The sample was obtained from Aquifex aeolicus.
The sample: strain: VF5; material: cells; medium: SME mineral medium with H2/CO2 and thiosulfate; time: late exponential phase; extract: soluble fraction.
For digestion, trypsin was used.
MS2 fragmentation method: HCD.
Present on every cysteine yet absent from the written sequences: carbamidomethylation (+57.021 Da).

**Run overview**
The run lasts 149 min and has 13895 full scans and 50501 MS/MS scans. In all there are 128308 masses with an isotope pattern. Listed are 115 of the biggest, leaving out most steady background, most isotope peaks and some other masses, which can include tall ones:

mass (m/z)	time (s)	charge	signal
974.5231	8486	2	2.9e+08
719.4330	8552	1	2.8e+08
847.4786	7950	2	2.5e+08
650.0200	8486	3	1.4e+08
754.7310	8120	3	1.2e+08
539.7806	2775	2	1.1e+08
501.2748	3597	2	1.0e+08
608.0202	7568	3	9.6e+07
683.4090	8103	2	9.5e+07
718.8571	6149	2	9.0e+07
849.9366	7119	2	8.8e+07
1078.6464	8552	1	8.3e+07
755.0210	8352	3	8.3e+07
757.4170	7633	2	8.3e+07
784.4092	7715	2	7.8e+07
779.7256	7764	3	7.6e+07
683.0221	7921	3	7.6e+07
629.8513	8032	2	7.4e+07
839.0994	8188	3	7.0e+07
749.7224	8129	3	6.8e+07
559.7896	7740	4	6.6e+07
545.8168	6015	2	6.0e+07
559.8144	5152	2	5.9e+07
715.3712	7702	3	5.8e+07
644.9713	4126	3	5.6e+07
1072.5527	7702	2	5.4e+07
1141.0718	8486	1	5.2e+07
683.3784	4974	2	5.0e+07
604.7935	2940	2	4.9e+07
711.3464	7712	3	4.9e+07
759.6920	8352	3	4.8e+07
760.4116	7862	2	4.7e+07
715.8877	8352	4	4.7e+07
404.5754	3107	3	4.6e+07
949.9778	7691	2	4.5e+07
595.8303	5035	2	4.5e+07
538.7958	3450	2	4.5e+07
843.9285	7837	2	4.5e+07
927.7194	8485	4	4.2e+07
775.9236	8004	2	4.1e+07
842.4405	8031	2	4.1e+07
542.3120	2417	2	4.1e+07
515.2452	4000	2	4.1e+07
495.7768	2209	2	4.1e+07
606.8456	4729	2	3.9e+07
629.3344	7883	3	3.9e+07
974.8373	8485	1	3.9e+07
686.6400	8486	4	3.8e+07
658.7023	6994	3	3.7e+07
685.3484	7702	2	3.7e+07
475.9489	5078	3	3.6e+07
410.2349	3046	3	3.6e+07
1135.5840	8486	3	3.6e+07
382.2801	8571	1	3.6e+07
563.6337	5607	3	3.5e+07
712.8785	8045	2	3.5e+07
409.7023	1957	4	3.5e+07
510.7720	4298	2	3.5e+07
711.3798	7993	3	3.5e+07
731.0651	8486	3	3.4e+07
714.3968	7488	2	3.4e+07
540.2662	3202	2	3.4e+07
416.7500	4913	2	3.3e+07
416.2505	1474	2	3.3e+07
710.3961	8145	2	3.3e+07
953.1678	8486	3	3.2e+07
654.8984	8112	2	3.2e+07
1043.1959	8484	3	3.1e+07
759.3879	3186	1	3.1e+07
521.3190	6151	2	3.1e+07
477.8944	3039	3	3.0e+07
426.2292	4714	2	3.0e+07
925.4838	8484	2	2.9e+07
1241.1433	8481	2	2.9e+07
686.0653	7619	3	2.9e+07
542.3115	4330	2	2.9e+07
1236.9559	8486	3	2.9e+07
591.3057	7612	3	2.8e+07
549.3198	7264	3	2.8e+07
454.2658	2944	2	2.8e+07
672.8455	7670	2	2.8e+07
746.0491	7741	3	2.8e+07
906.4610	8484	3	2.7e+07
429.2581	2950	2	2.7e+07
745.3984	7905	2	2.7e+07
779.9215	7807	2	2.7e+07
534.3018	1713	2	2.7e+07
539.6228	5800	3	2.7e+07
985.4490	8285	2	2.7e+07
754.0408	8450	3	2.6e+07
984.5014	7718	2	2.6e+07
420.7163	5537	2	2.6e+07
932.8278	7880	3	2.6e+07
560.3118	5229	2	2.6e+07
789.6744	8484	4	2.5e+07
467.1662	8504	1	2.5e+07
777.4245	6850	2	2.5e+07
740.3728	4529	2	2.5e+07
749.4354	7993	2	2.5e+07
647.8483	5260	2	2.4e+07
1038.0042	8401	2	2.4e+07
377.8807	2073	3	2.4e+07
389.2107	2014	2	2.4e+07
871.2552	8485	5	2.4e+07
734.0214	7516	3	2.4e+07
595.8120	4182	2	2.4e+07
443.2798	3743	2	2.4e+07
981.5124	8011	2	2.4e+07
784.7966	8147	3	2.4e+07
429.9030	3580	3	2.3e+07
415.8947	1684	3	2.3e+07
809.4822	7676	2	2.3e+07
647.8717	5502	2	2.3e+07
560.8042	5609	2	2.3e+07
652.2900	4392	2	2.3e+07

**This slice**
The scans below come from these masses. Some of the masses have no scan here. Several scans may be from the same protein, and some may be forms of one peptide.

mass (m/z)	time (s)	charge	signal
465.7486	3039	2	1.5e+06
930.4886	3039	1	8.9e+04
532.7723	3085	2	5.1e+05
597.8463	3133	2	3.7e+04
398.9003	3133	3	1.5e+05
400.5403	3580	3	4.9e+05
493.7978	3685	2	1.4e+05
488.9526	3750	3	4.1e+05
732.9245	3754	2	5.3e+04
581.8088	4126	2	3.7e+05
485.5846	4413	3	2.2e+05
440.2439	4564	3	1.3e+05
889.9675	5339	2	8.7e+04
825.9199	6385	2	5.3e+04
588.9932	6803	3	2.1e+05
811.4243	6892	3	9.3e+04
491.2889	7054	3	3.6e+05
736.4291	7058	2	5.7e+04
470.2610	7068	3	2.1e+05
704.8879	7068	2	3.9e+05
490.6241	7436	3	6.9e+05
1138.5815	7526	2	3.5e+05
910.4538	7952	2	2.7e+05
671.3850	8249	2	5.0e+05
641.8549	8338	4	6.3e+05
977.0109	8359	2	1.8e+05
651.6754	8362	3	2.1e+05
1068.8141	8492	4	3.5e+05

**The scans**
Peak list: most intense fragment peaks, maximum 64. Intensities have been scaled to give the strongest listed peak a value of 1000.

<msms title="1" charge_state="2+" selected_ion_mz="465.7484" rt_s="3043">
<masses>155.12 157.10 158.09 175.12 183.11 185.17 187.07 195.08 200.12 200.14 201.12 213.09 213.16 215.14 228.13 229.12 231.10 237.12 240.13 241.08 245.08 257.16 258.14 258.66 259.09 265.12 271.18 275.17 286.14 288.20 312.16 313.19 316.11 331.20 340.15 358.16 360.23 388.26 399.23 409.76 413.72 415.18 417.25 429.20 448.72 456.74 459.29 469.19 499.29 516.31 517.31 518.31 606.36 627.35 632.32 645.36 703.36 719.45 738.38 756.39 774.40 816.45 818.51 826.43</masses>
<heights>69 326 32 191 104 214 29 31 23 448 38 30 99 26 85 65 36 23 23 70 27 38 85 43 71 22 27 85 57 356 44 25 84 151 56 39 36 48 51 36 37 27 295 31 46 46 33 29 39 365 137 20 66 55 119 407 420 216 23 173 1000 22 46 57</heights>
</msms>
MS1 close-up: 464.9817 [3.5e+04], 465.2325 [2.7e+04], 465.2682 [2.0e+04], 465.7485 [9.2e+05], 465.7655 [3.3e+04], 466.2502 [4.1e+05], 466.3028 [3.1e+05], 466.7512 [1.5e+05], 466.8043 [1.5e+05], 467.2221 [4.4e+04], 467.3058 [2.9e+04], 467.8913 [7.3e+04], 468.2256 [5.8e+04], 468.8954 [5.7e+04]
Ion assignments:
ion	m/z
y1	175.12
y2	288.20
y3	417.25
y4	516.31
y4²⁺	258.66
y5	645.36
y6	774.40
b2	157.10
b3	286.14
b4	415.18
y1-NH3	158.09
y2-NH3	271.18
y3-H2O	399.23
y4-NH3	499.29
y5-H2O	627.35
a3	258.14
parent-H2O²⁺	456.74
internal VE-CO	201.12
internal VE	229.12
internal EE-CO	231.10
internal EE-H2O	241.08
internal EE	259.09
internal VEE-H2O	340.15
internal VEE	358.16
Best hit: GVEEVEIR
Probability correct: 99%
From: ATP-dependent Clp protease (clpC, O67325)

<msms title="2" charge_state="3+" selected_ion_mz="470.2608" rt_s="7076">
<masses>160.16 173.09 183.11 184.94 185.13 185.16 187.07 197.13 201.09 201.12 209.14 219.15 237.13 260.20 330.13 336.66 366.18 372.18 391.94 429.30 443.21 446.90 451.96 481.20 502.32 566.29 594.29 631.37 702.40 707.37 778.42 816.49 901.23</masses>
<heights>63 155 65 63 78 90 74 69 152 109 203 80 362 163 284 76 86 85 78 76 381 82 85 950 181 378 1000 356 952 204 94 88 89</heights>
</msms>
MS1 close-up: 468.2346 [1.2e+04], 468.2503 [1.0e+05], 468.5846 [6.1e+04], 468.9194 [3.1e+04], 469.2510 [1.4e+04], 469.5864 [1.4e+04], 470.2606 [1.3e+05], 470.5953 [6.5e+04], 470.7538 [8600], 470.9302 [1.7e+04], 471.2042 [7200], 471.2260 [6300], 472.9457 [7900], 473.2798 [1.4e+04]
Ion assignments:
ion	m/z
y2	260.20
y4	502.32
y5	631.37
y6	702.40
b2	237.13
b3	366.18
b4	481.20
b5	594.29
b6	707.37
a2	209.14
a5	566.29
internal AE-CO	173.09
internal LA	185.13
internal AE	201.09
internal AEE	330.13
internal EEL	372.18
internal LAEE	443.21
Best hit: HVEDLLAEELIK
Probability correct: 99%
From: ATP-dependent Clp protease (clpC, O67325)

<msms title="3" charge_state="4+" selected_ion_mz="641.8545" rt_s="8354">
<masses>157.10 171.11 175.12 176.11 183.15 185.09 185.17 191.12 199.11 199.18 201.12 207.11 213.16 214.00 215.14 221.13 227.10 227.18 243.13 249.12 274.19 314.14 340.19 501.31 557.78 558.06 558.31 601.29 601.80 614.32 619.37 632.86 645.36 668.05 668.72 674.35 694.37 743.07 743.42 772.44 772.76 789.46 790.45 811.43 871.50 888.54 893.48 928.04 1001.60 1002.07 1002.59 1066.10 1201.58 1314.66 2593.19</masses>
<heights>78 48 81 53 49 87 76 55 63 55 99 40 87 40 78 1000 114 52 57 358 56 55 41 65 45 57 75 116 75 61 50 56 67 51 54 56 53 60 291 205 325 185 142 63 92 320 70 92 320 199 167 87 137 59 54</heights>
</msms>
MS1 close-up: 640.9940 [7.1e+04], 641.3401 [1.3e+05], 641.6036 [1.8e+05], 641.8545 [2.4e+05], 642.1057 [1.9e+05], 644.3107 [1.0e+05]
Ion assignments:
ion	m/z
y6	789.46
y7	888.54
y8	1001.60
y8²⁺	501.31
y14²⁺	871.50
y15²⁺	928.04
y16³⁺	668.05
y17²⁺	1066.10
y18³⁺	743.42
y19³⁺	772.44
b2	249.12
a2	221.13
internal SP-CO	157.10
internal SP	185.09
internal IV-CO	185.17
internal PE-CO	199.11
internal II-CO	199.18
internal IV	213.16
internal EI-CO	215.14
internal PE	227.10
internal II	227.18
internal EI	243.13
internal SPE	314.14
internal PLE	340.19
Best hit: TFSPEFLNRLDEIIVFRPLEK picked at isotope +1
Probability correct: 90%
From: ATP-dependent Clp protease (clpC, O67325)

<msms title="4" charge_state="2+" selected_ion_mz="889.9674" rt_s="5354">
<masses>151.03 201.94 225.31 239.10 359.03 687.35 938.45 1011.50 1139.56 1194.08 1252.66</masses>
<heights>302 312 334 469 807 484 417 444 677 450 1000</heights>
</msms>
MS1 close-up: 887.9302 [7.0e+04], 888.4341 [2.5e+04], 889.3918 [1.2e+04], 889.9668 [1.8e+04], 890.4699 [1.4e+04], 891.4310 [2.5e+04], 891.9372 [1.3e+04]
Ion assignments:
ion	m/z
y8	1011.50
y10	1139.56
y11	1252.66
Best hit: GEIQVIGATTVDEYRK
Probability correct: 60%
From: ATP-dependent Clp protease (clpC, O67325), if the peptide is right

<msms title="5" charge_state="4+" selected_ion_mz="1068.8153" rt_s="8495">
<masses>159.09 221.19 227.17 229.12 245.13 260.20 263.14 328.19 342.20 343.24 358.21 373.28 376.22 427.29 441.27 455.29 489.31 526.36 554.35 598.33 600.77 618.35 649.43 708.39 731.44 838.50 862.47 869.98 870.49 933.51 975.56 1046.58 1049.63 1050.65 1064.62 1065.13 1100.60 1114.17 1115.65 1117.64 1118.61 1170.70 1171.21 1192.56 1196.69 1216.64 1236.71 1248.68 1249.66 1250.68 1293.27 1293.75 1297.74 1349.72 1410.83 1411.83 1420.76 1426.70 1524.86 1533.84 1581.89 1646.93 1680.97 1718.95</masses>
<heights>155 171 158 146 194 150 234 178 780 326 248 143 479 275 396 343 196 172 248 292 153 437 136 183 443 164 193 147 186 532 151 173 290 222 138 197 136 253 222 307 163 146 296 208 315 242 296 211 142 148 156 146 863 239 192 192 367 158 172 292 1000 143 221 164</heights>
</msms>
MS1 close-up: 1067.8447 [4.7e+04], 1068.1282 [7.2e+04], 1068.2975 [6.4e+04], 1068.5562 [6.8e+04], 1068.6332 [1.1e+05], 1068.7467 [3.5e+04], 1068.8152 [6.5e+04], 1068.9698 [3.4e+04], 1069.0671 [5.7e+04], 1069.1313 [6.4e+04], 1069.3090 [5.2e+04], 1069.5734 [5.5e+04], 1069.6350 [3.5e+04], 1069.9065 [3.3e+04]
Ion assignments: no assignments
Best hit: no peptide assigned
Several fragments fit a peptide of similar m/z: LLDLVGNLTFSEAIYLLLK (2+), giving b2 227.17, y2 260.20, b3 342.20, y3 373.28, b4 455.29, b5 554.35, y5 649.43, y9 1049.63, y10 1196.69, y11 1297.74, y12 1410.83, y13 1524.86, y14 1581.89, y15 1680.97

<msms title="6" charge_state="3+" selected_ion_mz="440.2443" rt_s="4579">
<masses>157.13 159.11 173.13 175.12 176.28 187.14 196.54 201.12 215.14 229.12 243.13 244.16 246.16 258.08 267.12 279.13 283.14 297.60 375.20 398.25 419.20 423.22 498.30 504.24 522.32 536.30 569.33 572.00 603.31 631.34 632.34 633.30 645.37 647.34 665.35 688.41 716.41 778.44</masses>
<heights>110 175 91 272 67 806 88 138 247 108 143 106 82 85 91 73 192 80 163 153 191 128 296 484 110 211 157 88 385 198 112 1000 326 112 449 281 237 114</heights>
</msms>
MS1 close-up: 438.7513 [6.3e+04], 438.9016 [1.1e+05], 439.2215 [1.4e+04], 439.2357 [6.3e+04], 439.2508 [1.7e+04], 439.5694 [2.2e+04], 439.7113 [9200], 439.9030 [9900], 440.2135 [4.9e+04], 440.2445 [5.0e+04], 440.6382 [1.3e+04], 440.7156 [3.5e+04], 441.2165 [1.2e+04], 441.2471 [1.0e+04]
Ion assignments:
ion	m/z
y1	175.12
y2	246.16
y3	375.20
y4	504.24
y5	603.31
b4	498.30
b5	645.37
b6	716.41
a6	688.41
Best hit: RVIEFAVEEAR
Probability correct: 90%
From: ATP-dependent Clp protease (clpC, O67325)

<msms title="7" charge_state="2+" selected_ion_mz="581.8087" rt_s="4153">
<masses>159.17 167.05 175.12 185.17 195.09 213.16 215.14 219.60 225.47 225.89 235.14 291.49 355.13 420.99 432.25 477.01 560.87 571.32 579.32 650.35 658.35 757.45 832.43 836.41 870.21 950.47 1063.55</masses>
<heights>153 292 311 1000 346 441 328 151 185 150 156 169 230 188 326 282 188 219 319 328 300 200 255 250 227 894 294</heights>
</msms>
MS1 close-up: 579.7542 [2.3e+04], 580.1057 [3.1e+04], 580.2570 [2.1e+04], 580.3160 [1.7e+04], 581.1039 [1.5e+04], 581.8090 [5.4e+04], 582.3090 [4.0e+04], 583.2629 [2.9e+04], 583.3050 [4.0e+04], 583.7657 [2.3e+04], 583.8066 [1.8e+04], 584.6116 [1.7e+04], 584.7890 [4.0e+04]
Ion assignments:
ion	m/z
y1	175.12
y8	950.47
y9	1063.55
b2	213.16
a2	185.17
Best hit: VIEFAVEEAR
Probability correct: 90%
From: ATP-dependent Clp protease (clpC, O67325)

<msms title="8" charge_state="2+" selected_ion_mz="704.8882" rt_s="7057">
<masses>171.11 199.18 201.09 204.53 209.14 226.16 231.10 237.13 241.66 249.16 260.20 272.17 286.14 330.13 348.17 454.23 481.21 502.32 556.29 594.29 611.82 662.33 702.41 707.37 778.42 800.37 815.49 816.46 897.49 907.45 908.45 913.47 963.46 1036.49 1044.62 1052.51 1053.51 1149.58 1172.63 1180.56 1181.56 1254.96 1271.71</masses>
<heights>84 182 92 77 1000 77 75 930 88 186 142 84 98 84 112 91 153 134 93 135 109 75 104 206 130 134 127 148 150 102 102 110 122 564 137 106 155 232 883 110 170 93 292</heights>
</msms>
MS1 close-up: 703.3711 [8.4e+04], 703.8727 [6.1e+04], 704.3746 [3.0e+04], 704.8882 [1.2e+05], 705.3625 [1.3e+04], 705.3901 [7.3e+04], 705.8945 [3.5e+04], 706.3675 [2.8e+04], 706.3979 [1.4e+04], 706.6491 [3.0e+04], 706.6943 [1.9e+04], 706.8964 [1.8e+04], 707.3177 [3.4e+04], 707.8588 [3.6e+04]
Same neutral mass as scan 2, at another charge and at about the same time. Shared peaks include that scan's b2, b4, b5, b6, y2, y4 and y6.
Ion assignments:
ion	m/z
y2	260.20
y4	502.32
y6	702.41
y7	815.49
y10	1172.63
y11	1271.71
b2	237.13
b4	481.21
b5	594.29
b6	707.37
b7	778.42
b8	907.45
b8²⁺	454.23
b9	1036.49
b10	1149.58
b3-H2O	348.17
a2	209.14
internal AE	201.09
internal AEE	330.13
b8+i	908.45
Best hit: HVEDLLAEELIK
Probability correct: 99%
From: ATP-dependent Clp protease (clpC, O67325)

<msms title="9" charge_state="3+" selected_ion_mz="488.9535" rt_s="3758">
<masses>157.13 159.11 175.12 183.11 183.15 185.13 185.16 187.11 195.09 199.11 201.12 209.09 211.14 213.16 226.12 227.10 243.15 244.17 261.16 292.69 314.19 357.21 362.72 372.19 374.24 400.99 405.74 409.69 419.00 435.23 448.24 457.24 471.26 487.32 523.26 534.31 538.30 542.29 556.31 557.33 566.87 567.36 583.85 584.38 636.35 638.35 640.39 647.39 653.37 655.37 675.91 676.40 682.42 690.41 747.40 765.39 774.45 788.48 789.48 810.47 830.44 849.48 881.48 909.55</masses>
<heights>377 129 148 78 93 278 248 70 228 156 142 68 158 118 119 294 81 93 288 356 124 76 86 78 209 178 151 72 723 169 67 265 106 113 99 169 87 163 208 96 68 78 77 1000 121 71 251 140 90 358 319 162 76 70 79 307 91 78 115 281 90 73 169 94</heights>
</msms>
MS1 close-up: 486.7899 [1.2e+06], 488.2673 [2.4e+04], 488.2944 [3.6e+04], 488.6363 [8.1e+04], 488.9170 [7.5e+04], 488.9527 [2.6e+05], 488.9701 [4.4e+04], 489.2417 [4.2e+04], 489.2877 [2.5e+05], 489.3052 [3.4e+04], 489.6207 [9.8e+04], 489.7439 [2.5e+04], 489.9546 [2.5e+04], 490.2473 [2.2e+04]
Ion assignments:
ion	m/z
y2	261.16
y3	374.24
y4	487.32
y4²⁺	244.17
y5	584.38
y5²⁺	292.69
y6²⁺	357.21
y7	810.47
y7²⁺	405.74
y8	909.55
y10²⁺	583.85
b2	185.13
b5	556.31
b6	655.37
b8	881.48
y2-H2O	243.15
b5-H2O	538.30
b6-NH3	638.35
a2	157.13
internal NKE	372.19
internal NKEV	471.26
Best hit: IANKEVPEPLLNK
Probability correct: 99%
From: ATP-dependent Clp protease (clpC, O67325)

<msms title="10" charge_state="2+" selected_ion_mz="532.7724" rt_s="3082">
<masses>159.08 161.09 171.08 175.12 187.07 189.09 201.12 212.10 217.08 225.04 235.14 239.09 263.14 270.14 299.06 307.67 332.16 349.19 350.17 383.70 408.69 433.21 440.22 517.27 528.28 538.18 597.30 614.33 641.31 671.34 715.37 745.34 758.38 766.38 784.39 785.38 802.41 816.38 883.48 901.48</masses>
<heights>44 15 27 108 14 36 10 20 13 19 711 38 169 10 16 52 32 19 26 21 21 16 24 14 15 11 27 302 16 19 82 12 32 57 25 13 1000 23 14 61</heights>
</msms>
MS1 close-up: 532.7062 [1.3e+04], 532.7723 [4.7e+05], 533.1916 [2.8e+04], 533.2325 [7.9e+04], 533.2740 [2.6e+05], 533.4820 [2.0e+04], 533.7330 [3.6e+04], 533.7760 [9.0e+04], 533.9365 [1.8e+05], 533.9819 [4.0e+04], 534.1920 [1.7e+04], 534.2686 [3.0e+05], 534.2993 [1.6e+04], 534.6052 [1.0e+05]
Ion assignments:
ion	m/z
y1	175.12
y4	517.27
y5	614.33
y5²⁺	307.67
y6	715.37
y7	802.41
y8	901.48
b2	263.14
b3	350.17
y5-NH3	597.30
y6-H2O²⁺	349.19
y7-H2O	784.39
y7-NH3	785.38
b3-H2O	332.16
b4-H2O	433.21
a2	235.14
internal ST-CO	161.09
internal ST-H2O	171.08
internal ST	189.09
internal PN	212.10
Best hit: YVSTPNLDR
Probability correct: 99%
From: ATP-dependent Clp protease (clpC, O67325)

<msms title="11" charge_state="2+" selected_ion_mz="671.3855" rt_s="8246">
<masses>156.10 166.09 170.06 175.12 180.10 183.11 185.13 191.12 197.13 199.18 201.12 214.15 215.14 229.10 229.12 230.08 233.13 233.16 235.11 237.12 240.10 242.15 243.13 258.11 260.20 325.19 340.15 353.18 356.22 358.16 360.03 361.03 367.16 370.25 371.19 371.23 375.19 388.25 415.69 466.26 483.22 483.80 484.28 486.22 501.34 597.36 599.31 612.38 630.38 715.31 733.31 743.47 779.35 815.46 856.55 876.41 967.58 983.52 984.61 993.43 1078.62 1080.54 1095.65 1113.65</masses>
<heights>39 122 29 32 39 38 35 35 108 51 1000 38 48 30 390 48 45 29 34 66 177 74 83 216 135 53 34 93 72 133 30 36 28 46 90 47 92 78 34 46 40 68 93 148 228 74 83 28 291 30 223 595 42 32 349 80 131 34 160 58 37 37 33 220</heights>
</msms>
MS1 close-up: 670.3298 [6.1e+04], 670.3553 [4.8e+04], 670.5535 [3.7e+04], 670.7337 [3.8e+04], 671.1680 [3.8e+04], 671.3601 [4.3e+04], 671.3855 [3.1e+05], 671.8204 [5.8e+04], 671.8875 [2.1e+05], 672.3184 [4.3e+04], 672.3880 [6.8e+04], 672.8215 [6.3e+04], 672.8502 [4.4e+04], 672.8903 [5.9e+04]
Ion assignments:
ion	m/z
y2	260.20
y3	388.25
y4	501.34
y5	630.38
y6	743.47
y7	856.55
y8	984.61
y9	1113.65
b2	229.12
b3	358.16
b4	486.22
b5	599.31
y3-H2O	370.25
y3-NH3	371.23
y5-H2O	612.38
y8-NH3	967.58
y8-H2O²⁺	483.80
y9-H2O	1095.65
b3-H2O	340.15
a2	201.12
internal QI-CO	214.15
internal IE-CO	215.14
internal EQ-H2O	240.10
internal QI	242.15
internal IE	243.13
internal EQ	258.11
internal IEQ-H2O	353.18
internal ILE	356.22
internal IEQ	371.19
internal IEQI	484.28
Best hit: DIEQILELQLK
Probability correct: 99%
From: ATP-dependent Clp protease (clpC, O67325)

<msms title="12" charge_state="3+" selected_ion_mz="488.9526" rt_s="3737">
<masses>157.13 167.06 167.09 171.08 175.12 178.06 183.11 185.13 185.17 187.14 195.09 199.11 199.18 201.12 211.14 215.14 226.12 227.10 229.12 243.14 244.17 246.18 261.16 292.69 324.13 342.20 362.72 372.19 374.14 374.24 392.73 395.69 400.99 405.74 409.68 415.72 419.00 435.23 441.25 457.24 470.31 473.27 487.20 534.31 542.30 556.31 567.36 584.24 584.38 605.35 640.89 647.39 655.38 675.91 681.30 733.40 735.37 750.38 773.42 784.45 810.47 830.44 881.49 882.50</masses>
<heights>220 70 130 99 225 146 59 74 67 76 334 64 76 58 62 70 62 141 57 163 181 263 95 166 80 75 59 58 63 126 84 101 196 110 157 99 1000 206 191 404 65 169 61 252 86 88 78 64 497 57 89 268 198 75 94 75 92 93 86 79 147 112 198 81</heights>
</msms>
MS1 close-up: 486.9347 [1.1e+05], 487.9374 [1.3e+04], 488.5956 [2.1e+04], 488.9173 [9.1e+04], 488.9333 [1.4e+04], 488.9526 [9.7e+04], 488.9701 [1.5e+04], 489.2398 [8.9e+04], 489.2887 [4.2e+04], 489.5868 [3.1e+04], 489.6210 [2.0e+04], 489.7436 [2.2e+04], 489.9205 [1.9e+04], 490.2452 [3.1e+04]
The same precursor as scan 9 and at about the same time. The peaks in common include that scan's b8, y2, y3, y4²⁺, y5, y5²⁺, y7 and y7²⁺.
Ion assignments:
ion	m/z
y2	261.16
y3	374.24
y4²⁺	244.17
y5	584.38
y5²⁺	292.69
y7	810.47
y7²⁺	405.74
b2	185.13
b5	556.31
b6	655.38
b8	881.49
b8²⁺	441.25
y5-NH3	567.36
a2	157.13
internal NKE	372.19
Best hit: IANKEVPEPLLNK
Probability correct: 99%
From: ATP-dependent Clp protease (clpC, O67325)
Likely interfering peptide: GHEYPPHLVPYR (3+), giving y1 175.12, b2 195.09, b3 324.13, y3 435.23, b4 487.20, y4 534.31, y5 647.39, b6 681.30, y6 784.45

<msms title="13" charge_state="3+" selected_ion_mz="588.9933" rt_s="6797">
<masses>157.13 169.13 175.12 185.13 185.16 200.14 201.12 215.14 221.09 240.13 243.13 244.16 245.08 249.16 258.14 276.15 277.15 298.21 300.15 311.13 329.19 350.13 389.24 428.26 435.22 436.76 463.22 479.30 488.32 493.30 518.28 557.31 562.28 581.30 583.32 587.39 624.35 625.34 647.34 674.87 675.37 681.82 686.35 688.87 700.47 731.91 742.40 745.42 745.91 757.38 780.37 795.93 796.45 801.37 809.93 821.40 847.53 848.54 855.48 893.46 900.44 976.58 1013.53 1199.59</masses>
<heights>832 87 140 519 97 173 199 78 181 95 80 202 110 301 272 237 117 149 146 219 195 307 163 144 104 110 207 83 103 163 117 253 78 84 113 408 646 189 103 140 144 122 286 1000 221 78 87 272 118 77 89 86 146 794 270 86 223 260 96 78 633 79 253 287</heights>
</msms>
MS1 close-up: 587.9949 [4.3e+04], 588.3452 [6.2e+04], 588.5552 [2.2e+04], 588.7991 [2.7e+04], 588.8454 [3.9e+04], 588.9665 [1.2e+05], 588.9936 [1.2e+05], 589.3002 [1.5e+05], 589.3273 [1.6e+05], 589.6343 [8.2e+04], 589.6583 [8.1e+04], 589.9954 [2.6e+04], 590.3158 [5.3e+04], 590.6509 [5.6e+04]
Ion assignments:
ion	m/z
y2	276.15
y3	389.24
y4	518.28
y6	780.37
y7	893.46
b7²⁺	436.76
b8²⁺	493.30
b10²⁺	624.35
b11²⁺	688.87
b12²⁺	745.42
b13²⁺	809.93
y2-H2O	258.14
y13-H2O²⁺	795.93
b6-NH3	742.40
b7-NH3	855.48
parent-NH3³⁺	583.32
Best hit: RRPYSVLLFDEIEK
Probability correct: 90%
From: ATP-dependent Clp protease (clpC, O67325)

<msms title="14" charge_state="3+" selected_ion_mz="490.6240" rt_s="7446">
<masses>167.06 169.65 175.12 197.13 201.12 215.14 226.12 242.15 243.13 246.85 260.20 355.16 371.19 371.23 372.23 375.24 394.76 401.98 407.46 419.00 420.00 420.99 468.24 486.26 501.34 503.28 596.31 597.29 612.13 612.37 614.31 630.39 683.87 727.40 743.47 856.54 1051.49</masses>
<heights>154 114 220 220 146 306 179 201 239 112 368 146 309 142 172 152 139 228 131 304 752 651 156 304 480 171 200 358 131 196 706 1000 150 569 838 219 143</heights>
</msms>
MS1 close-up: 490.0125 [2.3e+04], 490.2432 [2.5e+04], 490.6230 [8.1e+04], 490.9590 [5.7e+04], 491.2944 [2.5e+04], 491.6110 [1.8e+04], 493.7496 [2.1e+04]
Against scan 11, the neutral mass is about 128.09 Da heavier. The peaks in common include scan 11's y2, y4, y5, y6 and y7. Shifted by that mass: that scan's b3 to 486.26 (b4 here), b4 to 614.31 (b5 here), b5 to 727.40 (b6 here).
Ion assignments:
ion	m/z
y2	260.20
y4	501.34
y5	630.39
y6	743.47
y6²⁺	372.23
y7	856.54
b4	486.26
b5	614.31
b6	727.40
y3-NH3	371.23
y5-H2O	612.37
b2-H2O	226.12
b4-H2O	468.24
b5-H2O	596.31
b5-NH3	597.29
internal IE-CO	215.14
internal QI	242.15
internal IE	243.13
internal IEQ	371.19
Best hit: KDIEQILELQLK
Probability correct: 99%
From: ATP-dependent Clp protease (clpC, O67325)

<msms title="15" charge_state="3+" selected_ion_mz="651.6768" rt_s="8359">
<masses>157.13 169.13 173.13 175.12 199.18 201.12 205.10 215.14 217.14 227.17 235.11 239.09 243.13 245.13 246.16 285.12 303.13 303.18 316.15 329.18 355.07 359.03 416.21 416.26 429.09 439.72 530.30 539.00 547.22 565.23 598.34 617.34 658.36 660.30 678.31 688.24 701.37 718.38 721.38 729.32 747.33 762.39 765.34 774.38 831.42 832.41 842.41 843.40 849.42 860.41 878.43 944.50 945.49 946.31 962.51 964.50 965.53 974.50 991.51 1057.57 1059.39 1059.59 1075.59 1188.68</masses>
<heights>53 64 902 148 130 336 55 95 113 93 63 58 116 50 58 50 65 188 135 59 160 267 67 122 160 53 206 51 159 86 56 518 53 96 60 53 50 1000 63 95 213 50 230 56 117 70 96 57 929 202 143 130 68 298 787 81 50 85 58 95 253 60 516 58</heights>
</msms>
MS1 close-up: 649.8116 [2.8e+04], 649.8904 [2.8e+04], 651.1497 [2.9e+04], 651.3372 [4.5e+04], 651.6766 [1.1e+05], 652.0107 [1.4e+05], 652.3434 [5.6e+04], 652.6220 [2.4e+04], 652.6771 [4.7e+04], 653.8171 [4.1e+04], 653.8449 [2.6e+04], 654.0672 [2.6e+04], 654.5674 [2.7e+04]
Ion assignments:
ion	m/z
y1	175.12
y2	246.16
y3	303.18
y4	416.26
y5	530.30
y6	617.34
y7	718.38
y8	849.42
y9	962.51
y10	1075.59
y11	1188.68
b2	201.12
b3	316.15
b7	765.34
b8	878.43
b9	991.51
y8-H2O	831.42
y8-NH3	832.41
y8-H2O²⁺	416.21
y9-H2O	944.50
y9-NH3	945.49
y10-H2O	1057.57
b7-H2O	747.33
b8-H2O	860.41
a2	173.13
internal II-CO	199.18
internal TI	215.14
internal IM-CO	217.14
internal II	227.17
internal FS	235.11
internal IM	245.13
internal SNT-H2O	285.12
internal SNT	303.13
internal NTI	329.18
Best hit: TVDFSNTIIIMTSNLGAR
Probability correct: 99%
From: ATP-dependent Clp protease (clpC, O67325)

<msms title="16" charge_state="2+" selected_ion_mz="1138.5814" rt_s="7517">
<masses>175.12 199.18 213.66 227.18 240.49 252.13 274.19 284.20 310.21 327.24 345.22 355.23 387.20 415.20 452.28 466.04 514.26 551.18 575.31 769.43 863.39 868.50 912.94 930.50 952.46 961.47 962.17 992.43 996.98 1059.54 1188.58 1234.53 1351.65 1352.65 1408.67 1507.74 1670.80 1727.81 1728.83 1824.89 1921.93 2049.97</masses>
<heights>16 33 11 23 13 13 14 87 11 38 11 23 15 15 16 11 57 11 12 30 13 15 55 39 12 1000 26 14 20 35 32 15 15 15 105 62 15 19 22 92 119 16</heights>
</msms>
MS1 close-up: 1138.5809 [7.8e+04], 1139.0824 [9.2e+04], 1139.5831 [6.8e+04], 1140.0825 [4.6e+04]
Ion assignments:
ion	m/z
y1	175.12
y2	274.19
y3	345.22
y5	575.31
y9	930.50
y10	1059.54
y11	1188.58
y12	1351.65
y13	1408.67
y14	1507.74
y15	1670.80
y16	1727.81
y17	1824.89
y17²⁺	912.94
y18	1921.93
y18²⁺	961.47
y19²⁺	996.98
y20	2049.97
b2	227.18
b3	284.20
b4	355.23
b5	452.28
b8	769.43
b9	868.50
y18-H2O²⁺	952.46
a2	199.18
a4	327.24
internal PPG	252.13
internal PPGY	415.20
internal PPGYV	514.26
y12+i	1352.65
Best hit: LIGAPPGYVGYEEGGQLTEAVR
Probability correct: 99%
From: ATP-dependent Clp protease (clpC, O67325)

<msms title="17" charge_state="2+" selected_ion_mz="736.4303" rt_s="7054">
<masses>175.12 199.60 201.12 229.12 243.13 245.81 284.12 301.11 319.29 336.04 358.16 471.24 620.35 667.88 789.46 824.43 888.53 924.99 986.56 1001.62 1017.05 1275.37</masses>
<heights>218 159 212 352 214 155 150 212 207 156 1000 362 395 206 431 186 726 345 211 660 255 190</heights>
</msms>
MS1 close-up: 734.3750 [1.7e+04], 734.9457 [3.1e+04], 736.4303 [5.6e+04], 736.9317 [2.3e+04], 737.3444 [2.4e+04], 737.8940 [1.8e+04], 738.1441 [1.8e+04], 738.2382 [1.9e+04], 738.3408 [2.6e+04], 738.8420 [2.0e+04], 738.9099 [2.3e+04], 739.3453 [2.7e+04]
Ion assignments:
ion	m/z
y6	789.46
y7	888.53
y8	1001.62
b2	229.12
b3	358.16
b4	471.24
b8	986.56
a2	201.12
internal EI	243.13
Best hit: LDEIIVFRPLEK
Probability correct: 99%
From: ATP-dependent Clp protease (clpC, O67325)

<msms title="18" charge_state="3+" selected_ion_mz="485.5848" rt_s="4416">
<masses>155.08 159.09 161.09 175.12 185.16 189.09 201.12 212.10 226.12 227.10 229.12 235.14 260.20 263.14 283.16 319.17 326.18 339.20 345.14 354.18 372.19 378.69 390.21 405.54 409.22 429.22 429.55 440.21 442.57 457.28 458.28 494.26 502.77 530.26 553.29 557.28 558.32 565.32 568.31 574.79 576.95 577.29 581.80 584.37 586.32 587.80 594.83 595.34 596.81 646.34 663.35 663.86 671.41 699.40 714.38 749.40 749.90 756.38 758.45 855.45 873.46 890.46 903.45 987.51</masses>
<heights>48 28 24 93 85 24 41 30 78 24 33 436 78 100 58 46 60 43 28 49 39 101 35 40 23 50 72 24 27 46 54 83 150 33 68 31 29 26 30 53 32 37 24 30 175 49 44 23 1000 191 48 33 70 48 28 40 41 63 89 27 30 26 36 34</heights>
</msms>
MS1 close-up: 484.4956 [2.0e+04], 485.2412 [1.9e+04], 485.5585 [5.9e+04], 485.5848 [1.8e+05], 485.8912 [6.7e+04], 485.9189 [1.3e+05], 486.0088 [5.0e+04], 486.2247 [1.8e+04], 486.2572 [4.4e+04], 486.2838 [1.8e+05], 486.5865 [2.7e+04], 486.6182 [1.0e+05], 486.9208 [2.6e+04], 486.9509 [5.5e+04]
Compared with scan 10, this peptide measures about 390.20 Da heavier. Shared peaks include that scan's b2 and y1. Moved by the same mass, divided by the ion's charge: scan 10's y5²⁺ to 502.77 (y8²⁺ here).
Ion assignments:
ion	m/z
y1	175.12
y3	409.22
y4	565.32
y4²⁺	283.16
y8²⁺	502.77
y9²⁺	553.29
y10²⁺	596.81
y11²⁺	646.34
b2	263.14
y8-NH3	987.51
y8-NH3²⁺	494.26
y10-H2O²⁺	587.80
b5-H2O	530.26
a2	235.14
internal ST-CO	161.09
internal ST	189.09
internal LD-CO	201.12
internal PN	212.10
internal LD	229.12
internal PNLD	440.21
Best hit: YVSTPNLDRFSR
Probability correct: 99%
From: ATP-dependent Clp protease (clpC, O67325)
Likely interfering peptide: KLSEGAISSVPQLK (3+), giving y2 260.20, y5 584.37, b6 586.32, y6 671.41, b7 699.40, b9 873.46

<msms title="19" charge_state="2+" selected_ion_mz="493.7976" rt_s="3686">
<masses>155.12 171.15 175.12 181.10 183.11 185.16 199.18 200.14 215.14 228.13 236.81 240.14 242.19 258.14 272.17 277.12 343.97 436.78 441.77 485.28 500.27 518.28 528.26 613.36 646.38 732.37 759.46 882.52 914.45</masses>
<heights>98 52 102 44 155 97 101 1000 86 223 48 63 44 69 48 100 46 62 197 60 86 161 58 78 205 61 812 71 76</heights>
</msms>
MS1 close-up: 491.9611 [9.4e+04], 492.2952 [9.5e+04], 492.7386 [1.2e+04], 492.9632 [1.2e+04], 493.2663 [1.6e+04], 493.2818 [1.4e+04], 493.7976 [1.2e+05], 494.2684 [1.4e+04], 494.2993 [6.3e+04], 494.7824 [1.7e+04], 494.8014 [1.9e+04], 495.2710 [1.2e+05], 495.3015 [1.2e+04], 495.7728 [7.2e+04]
Ion assignments:
ion	m/z
y4	518.28
y5	646.38
y6	759.46
y7²⁺	436.78
b2	228.13
y2-H2O	258.14
y4-H2O	500.27
a2	200.14
internal LK	242.19
Best hit: NILKELEK
Probability correct: 85%
From: ATP-dependent Clp protease (clpC, O67325)

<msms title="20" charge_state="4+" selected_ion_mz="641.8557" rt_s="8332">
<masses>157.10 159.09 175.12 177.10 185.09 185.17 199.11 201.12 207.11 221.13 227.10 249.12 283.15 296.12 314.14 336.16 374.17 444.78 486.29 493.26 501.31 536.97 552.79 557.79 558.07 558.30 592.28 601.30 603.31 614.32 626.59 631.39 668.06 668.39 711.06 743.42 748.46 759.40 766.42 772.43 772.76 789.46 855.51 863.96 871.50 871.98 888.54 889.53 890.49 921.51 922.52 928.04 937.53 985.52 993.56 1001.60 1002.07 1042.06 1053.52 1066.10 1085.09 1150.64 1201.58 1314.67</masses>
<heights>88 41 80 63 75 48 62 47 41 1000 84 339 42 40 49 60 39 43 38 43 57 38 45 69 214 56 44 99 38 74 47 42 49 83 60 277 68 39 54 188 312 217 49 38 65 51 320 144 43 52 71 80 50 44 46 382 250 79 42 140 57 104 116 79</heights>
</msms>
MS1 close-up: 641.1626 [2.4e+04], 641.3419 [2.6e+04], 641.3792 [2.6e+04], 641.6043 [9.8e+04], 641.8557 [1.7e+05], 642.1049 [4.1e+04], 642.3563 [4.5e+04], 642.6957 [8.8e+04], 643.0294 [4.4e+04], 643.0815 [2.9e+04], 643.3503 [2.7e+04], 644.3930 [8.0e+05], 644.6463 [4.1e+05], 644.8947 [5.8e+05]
Ion assignments:
ion	m/z
y4	486.29
y6	789.46
y7	888.54
y7²⁺	444.78
y8	1001.60
y8²⁺	501.31
y14²⁺	871.50
y15²⁺	928.04
y16³⁺	668.06
y17²⁺	1066.10
y17³⁺	711.06
y18³⁺	743.42
y19³⁺	772.43
b2	249.12
b3	336.16
a2	221.13
internal SP-CO	157.10
internal SP	185.09
internal PE-CO	199.11
internal PE	227.10
internal SPE-H2O	296.12
internal SPE	314.14
internal PEF	374.17
internal PEFLN	601.30
y16³⁺+i	668.39
y19³⁺+i	772.76
Best hit: TFSPEFLNRLDEIIVFRPLEK picked at isotope +1
Probability correct: 99%
From: ATP-dependent Clp protease (clpC, O67325)

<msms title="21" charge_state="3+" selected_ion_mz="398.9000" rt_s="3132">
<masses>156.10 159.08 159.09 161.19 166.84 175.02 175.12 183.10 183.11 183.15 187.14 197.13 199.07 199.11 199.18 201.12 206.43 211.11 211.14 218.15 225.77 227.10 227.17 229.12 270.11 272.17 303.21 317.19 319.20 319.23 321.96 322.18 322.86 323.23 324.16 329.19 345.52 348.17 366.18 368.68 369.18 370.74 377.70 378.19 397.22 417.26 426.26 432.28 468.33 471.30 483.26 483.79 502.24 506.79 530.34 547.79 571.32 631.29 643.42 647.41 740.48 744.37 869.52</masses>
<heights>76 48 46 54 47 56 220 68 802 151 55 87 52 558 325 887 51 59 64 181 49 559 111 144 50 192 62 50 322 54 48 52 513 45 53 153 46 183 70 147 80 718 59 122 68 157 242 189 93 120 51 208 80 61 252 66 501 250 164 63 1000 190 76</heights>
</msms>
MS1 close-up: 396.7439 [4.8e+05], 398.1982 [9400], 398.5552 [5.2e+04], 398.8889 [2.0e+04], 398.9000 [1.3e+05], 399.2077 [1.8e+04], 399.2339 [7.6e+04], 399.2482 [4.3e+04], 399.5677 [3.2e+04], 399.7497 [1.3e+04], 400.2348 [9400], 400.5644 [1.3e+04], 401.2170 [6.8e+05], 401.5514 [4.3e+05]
Ion assignments:
ion	m/z
y1	175.12
y2	303.21
y3	417.26
y4	530.34
y5	643.42
y6	740.48
y6²⁺	370.74
y7	869.52
y8²⁺	483.79
y8³⁺	322.86
b2	229.12
y7-H2O²⁺	426.26
b2-H2O	211.11
a2	201.12
Best hit: EVPEPLLNKR
Probability correct: 99%
From: ATP-dependent Clp protease (clpC, O67325)

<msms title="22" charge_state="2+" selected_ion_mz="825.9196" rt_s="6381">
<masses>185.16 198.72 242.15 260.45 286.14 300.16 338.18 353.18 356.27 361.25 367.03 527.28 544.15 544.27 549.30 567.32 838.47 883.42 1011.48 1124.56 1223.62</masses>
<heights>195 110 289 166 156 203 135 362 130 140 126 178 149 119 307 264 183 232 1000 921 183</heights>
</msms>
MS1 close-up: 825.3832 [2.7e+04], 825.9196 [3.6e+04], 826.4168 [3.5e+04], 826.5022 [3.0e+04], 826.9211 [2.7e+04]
Ion assignments:
ion	m/z
y2	338.18
y7	883.42
y9	1011.48
y10	1124.56
y11	1223.62
b3	300.16
b5	527.28
internal IQ	242.15
Best hit: GEIQVIGATTVDEYR
Probability correct: 90%
From: ATP-dependent Clp protease (clpC, O67325)

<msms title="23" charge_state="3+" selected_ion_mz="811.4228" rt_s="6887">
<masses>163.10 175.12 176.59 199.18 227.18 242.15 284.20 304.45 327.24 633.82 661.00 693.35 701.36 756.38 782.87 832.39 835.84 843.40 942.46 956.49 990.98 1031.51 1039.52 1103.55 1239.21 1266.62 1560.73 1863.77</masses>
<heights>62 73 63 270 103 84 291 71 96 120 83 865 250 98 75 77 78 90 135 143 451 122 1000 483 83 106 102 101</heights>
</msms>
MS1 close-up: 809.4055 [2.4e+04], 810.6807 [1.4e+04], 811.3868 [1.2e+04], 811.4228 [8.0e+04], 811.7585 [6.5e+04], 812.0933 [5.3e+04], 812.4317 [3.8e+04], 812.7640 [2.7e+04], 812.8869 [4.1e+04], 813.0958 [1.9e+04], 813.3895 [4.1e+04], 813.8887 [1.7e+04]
Against scan 16, the neutral mass is about 156.10 Da heavier. Shared peaks include scan 16's b2, b3 and y1. Moved by the same mass, divided by the ion's charge: that scan's y17²⁺ to 990.98 (y18²⁺ here), y18²⁺ to 1039.52 (y19²⁺ here).
Ion assignments:
ion	m/z
y1	175.12
y17²⁺	942.46
y18²⁺	990.98
y19²⁺	1039.52
y21²⁺	1103.55
b2	227.18
b3	284.20
a2	199.18
internal QL	242.15
Best hit: LIGAPPGYVGYEEGGQLTEAVRR
Probability correct: 90%
From: ATP-dependent Clp protease (clpC, O67325)

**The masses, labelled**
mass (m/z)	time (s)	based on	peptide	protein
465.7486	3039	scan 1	GVEEVEIR	clpC
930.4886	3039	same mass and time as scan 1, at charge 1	GVEEVEIR	clpC
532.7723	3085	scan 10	YVSTPNLDR	clpC
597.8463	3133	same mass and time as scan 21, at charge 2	EVPEPLLNKR	clpC
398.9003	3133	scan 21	EVPEPLLNKR	clpC
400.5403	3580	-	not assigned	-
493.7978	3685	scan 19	NILKELEK	clpC
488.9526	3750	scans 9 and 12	IANKEVPEPLLNK	clpC
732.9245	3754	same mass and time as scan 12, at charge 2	IANKEVPEPLLNK	clpC
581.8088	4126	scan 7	VIEFAVEEAR	clpC
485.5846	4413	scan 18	YVSTPNLDRFSR	clpC
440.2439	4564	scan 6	RVIEFAVEEAR	clpC
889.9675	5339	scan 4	GEIQVIGATTVDEYRK (uncertain)	clpC, if the peptide is right
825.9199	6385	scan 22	GEIQVIGATTVDEYR	clpC
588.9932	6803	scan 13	RRPYSVLLFDEIEK	clpC
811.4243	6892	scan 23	LIGAPPGYVGYEEGGQLTEAVRR	clpC
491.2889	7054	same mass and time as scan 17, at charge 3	LDEIIVFRPLEK	clpC
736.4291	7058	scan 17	LDEIIVFRPLEK	clpC
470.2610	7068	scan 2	HVEDLLAEELIK	clpC
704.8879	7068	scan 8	HVEDLLAEELIK	clpC
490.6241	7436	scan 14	KDIEQILELQLK	clpC
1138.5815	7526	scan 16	LIGAPPGYVGYEEGGQLTEAVR	clpC
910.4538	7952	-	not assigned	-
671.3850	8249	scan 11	DIEQILELQLK	clpC
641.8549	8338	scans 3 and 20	TFSPEFLNRLDEIIVFRPLEK picked at isotope +1	clpC
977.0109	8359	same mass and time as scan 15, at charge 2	TVDFSNTIIIMTSNLGAR	clpC
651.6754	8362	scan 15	TVDFSNTIIIMTSNLGAR	clpC
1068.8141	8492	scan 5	not assigned	-

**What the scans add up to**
- Scans 1, 2, 3, 6, 7, 8, 9, 10, 11, 12, 13, 14, 15, 16, 17, 18, 19, 20, 21, 22 and 23: 18 peptides of ATP-dependent Clp protease (clpC, O67325). These scans cover residues 83-93, 150-161, 218-231, 256-263, 300-314, 579-614, 639-656, 688-720, 764-775 and 780-787 of its 810 residues. Scan 4 may belong here too.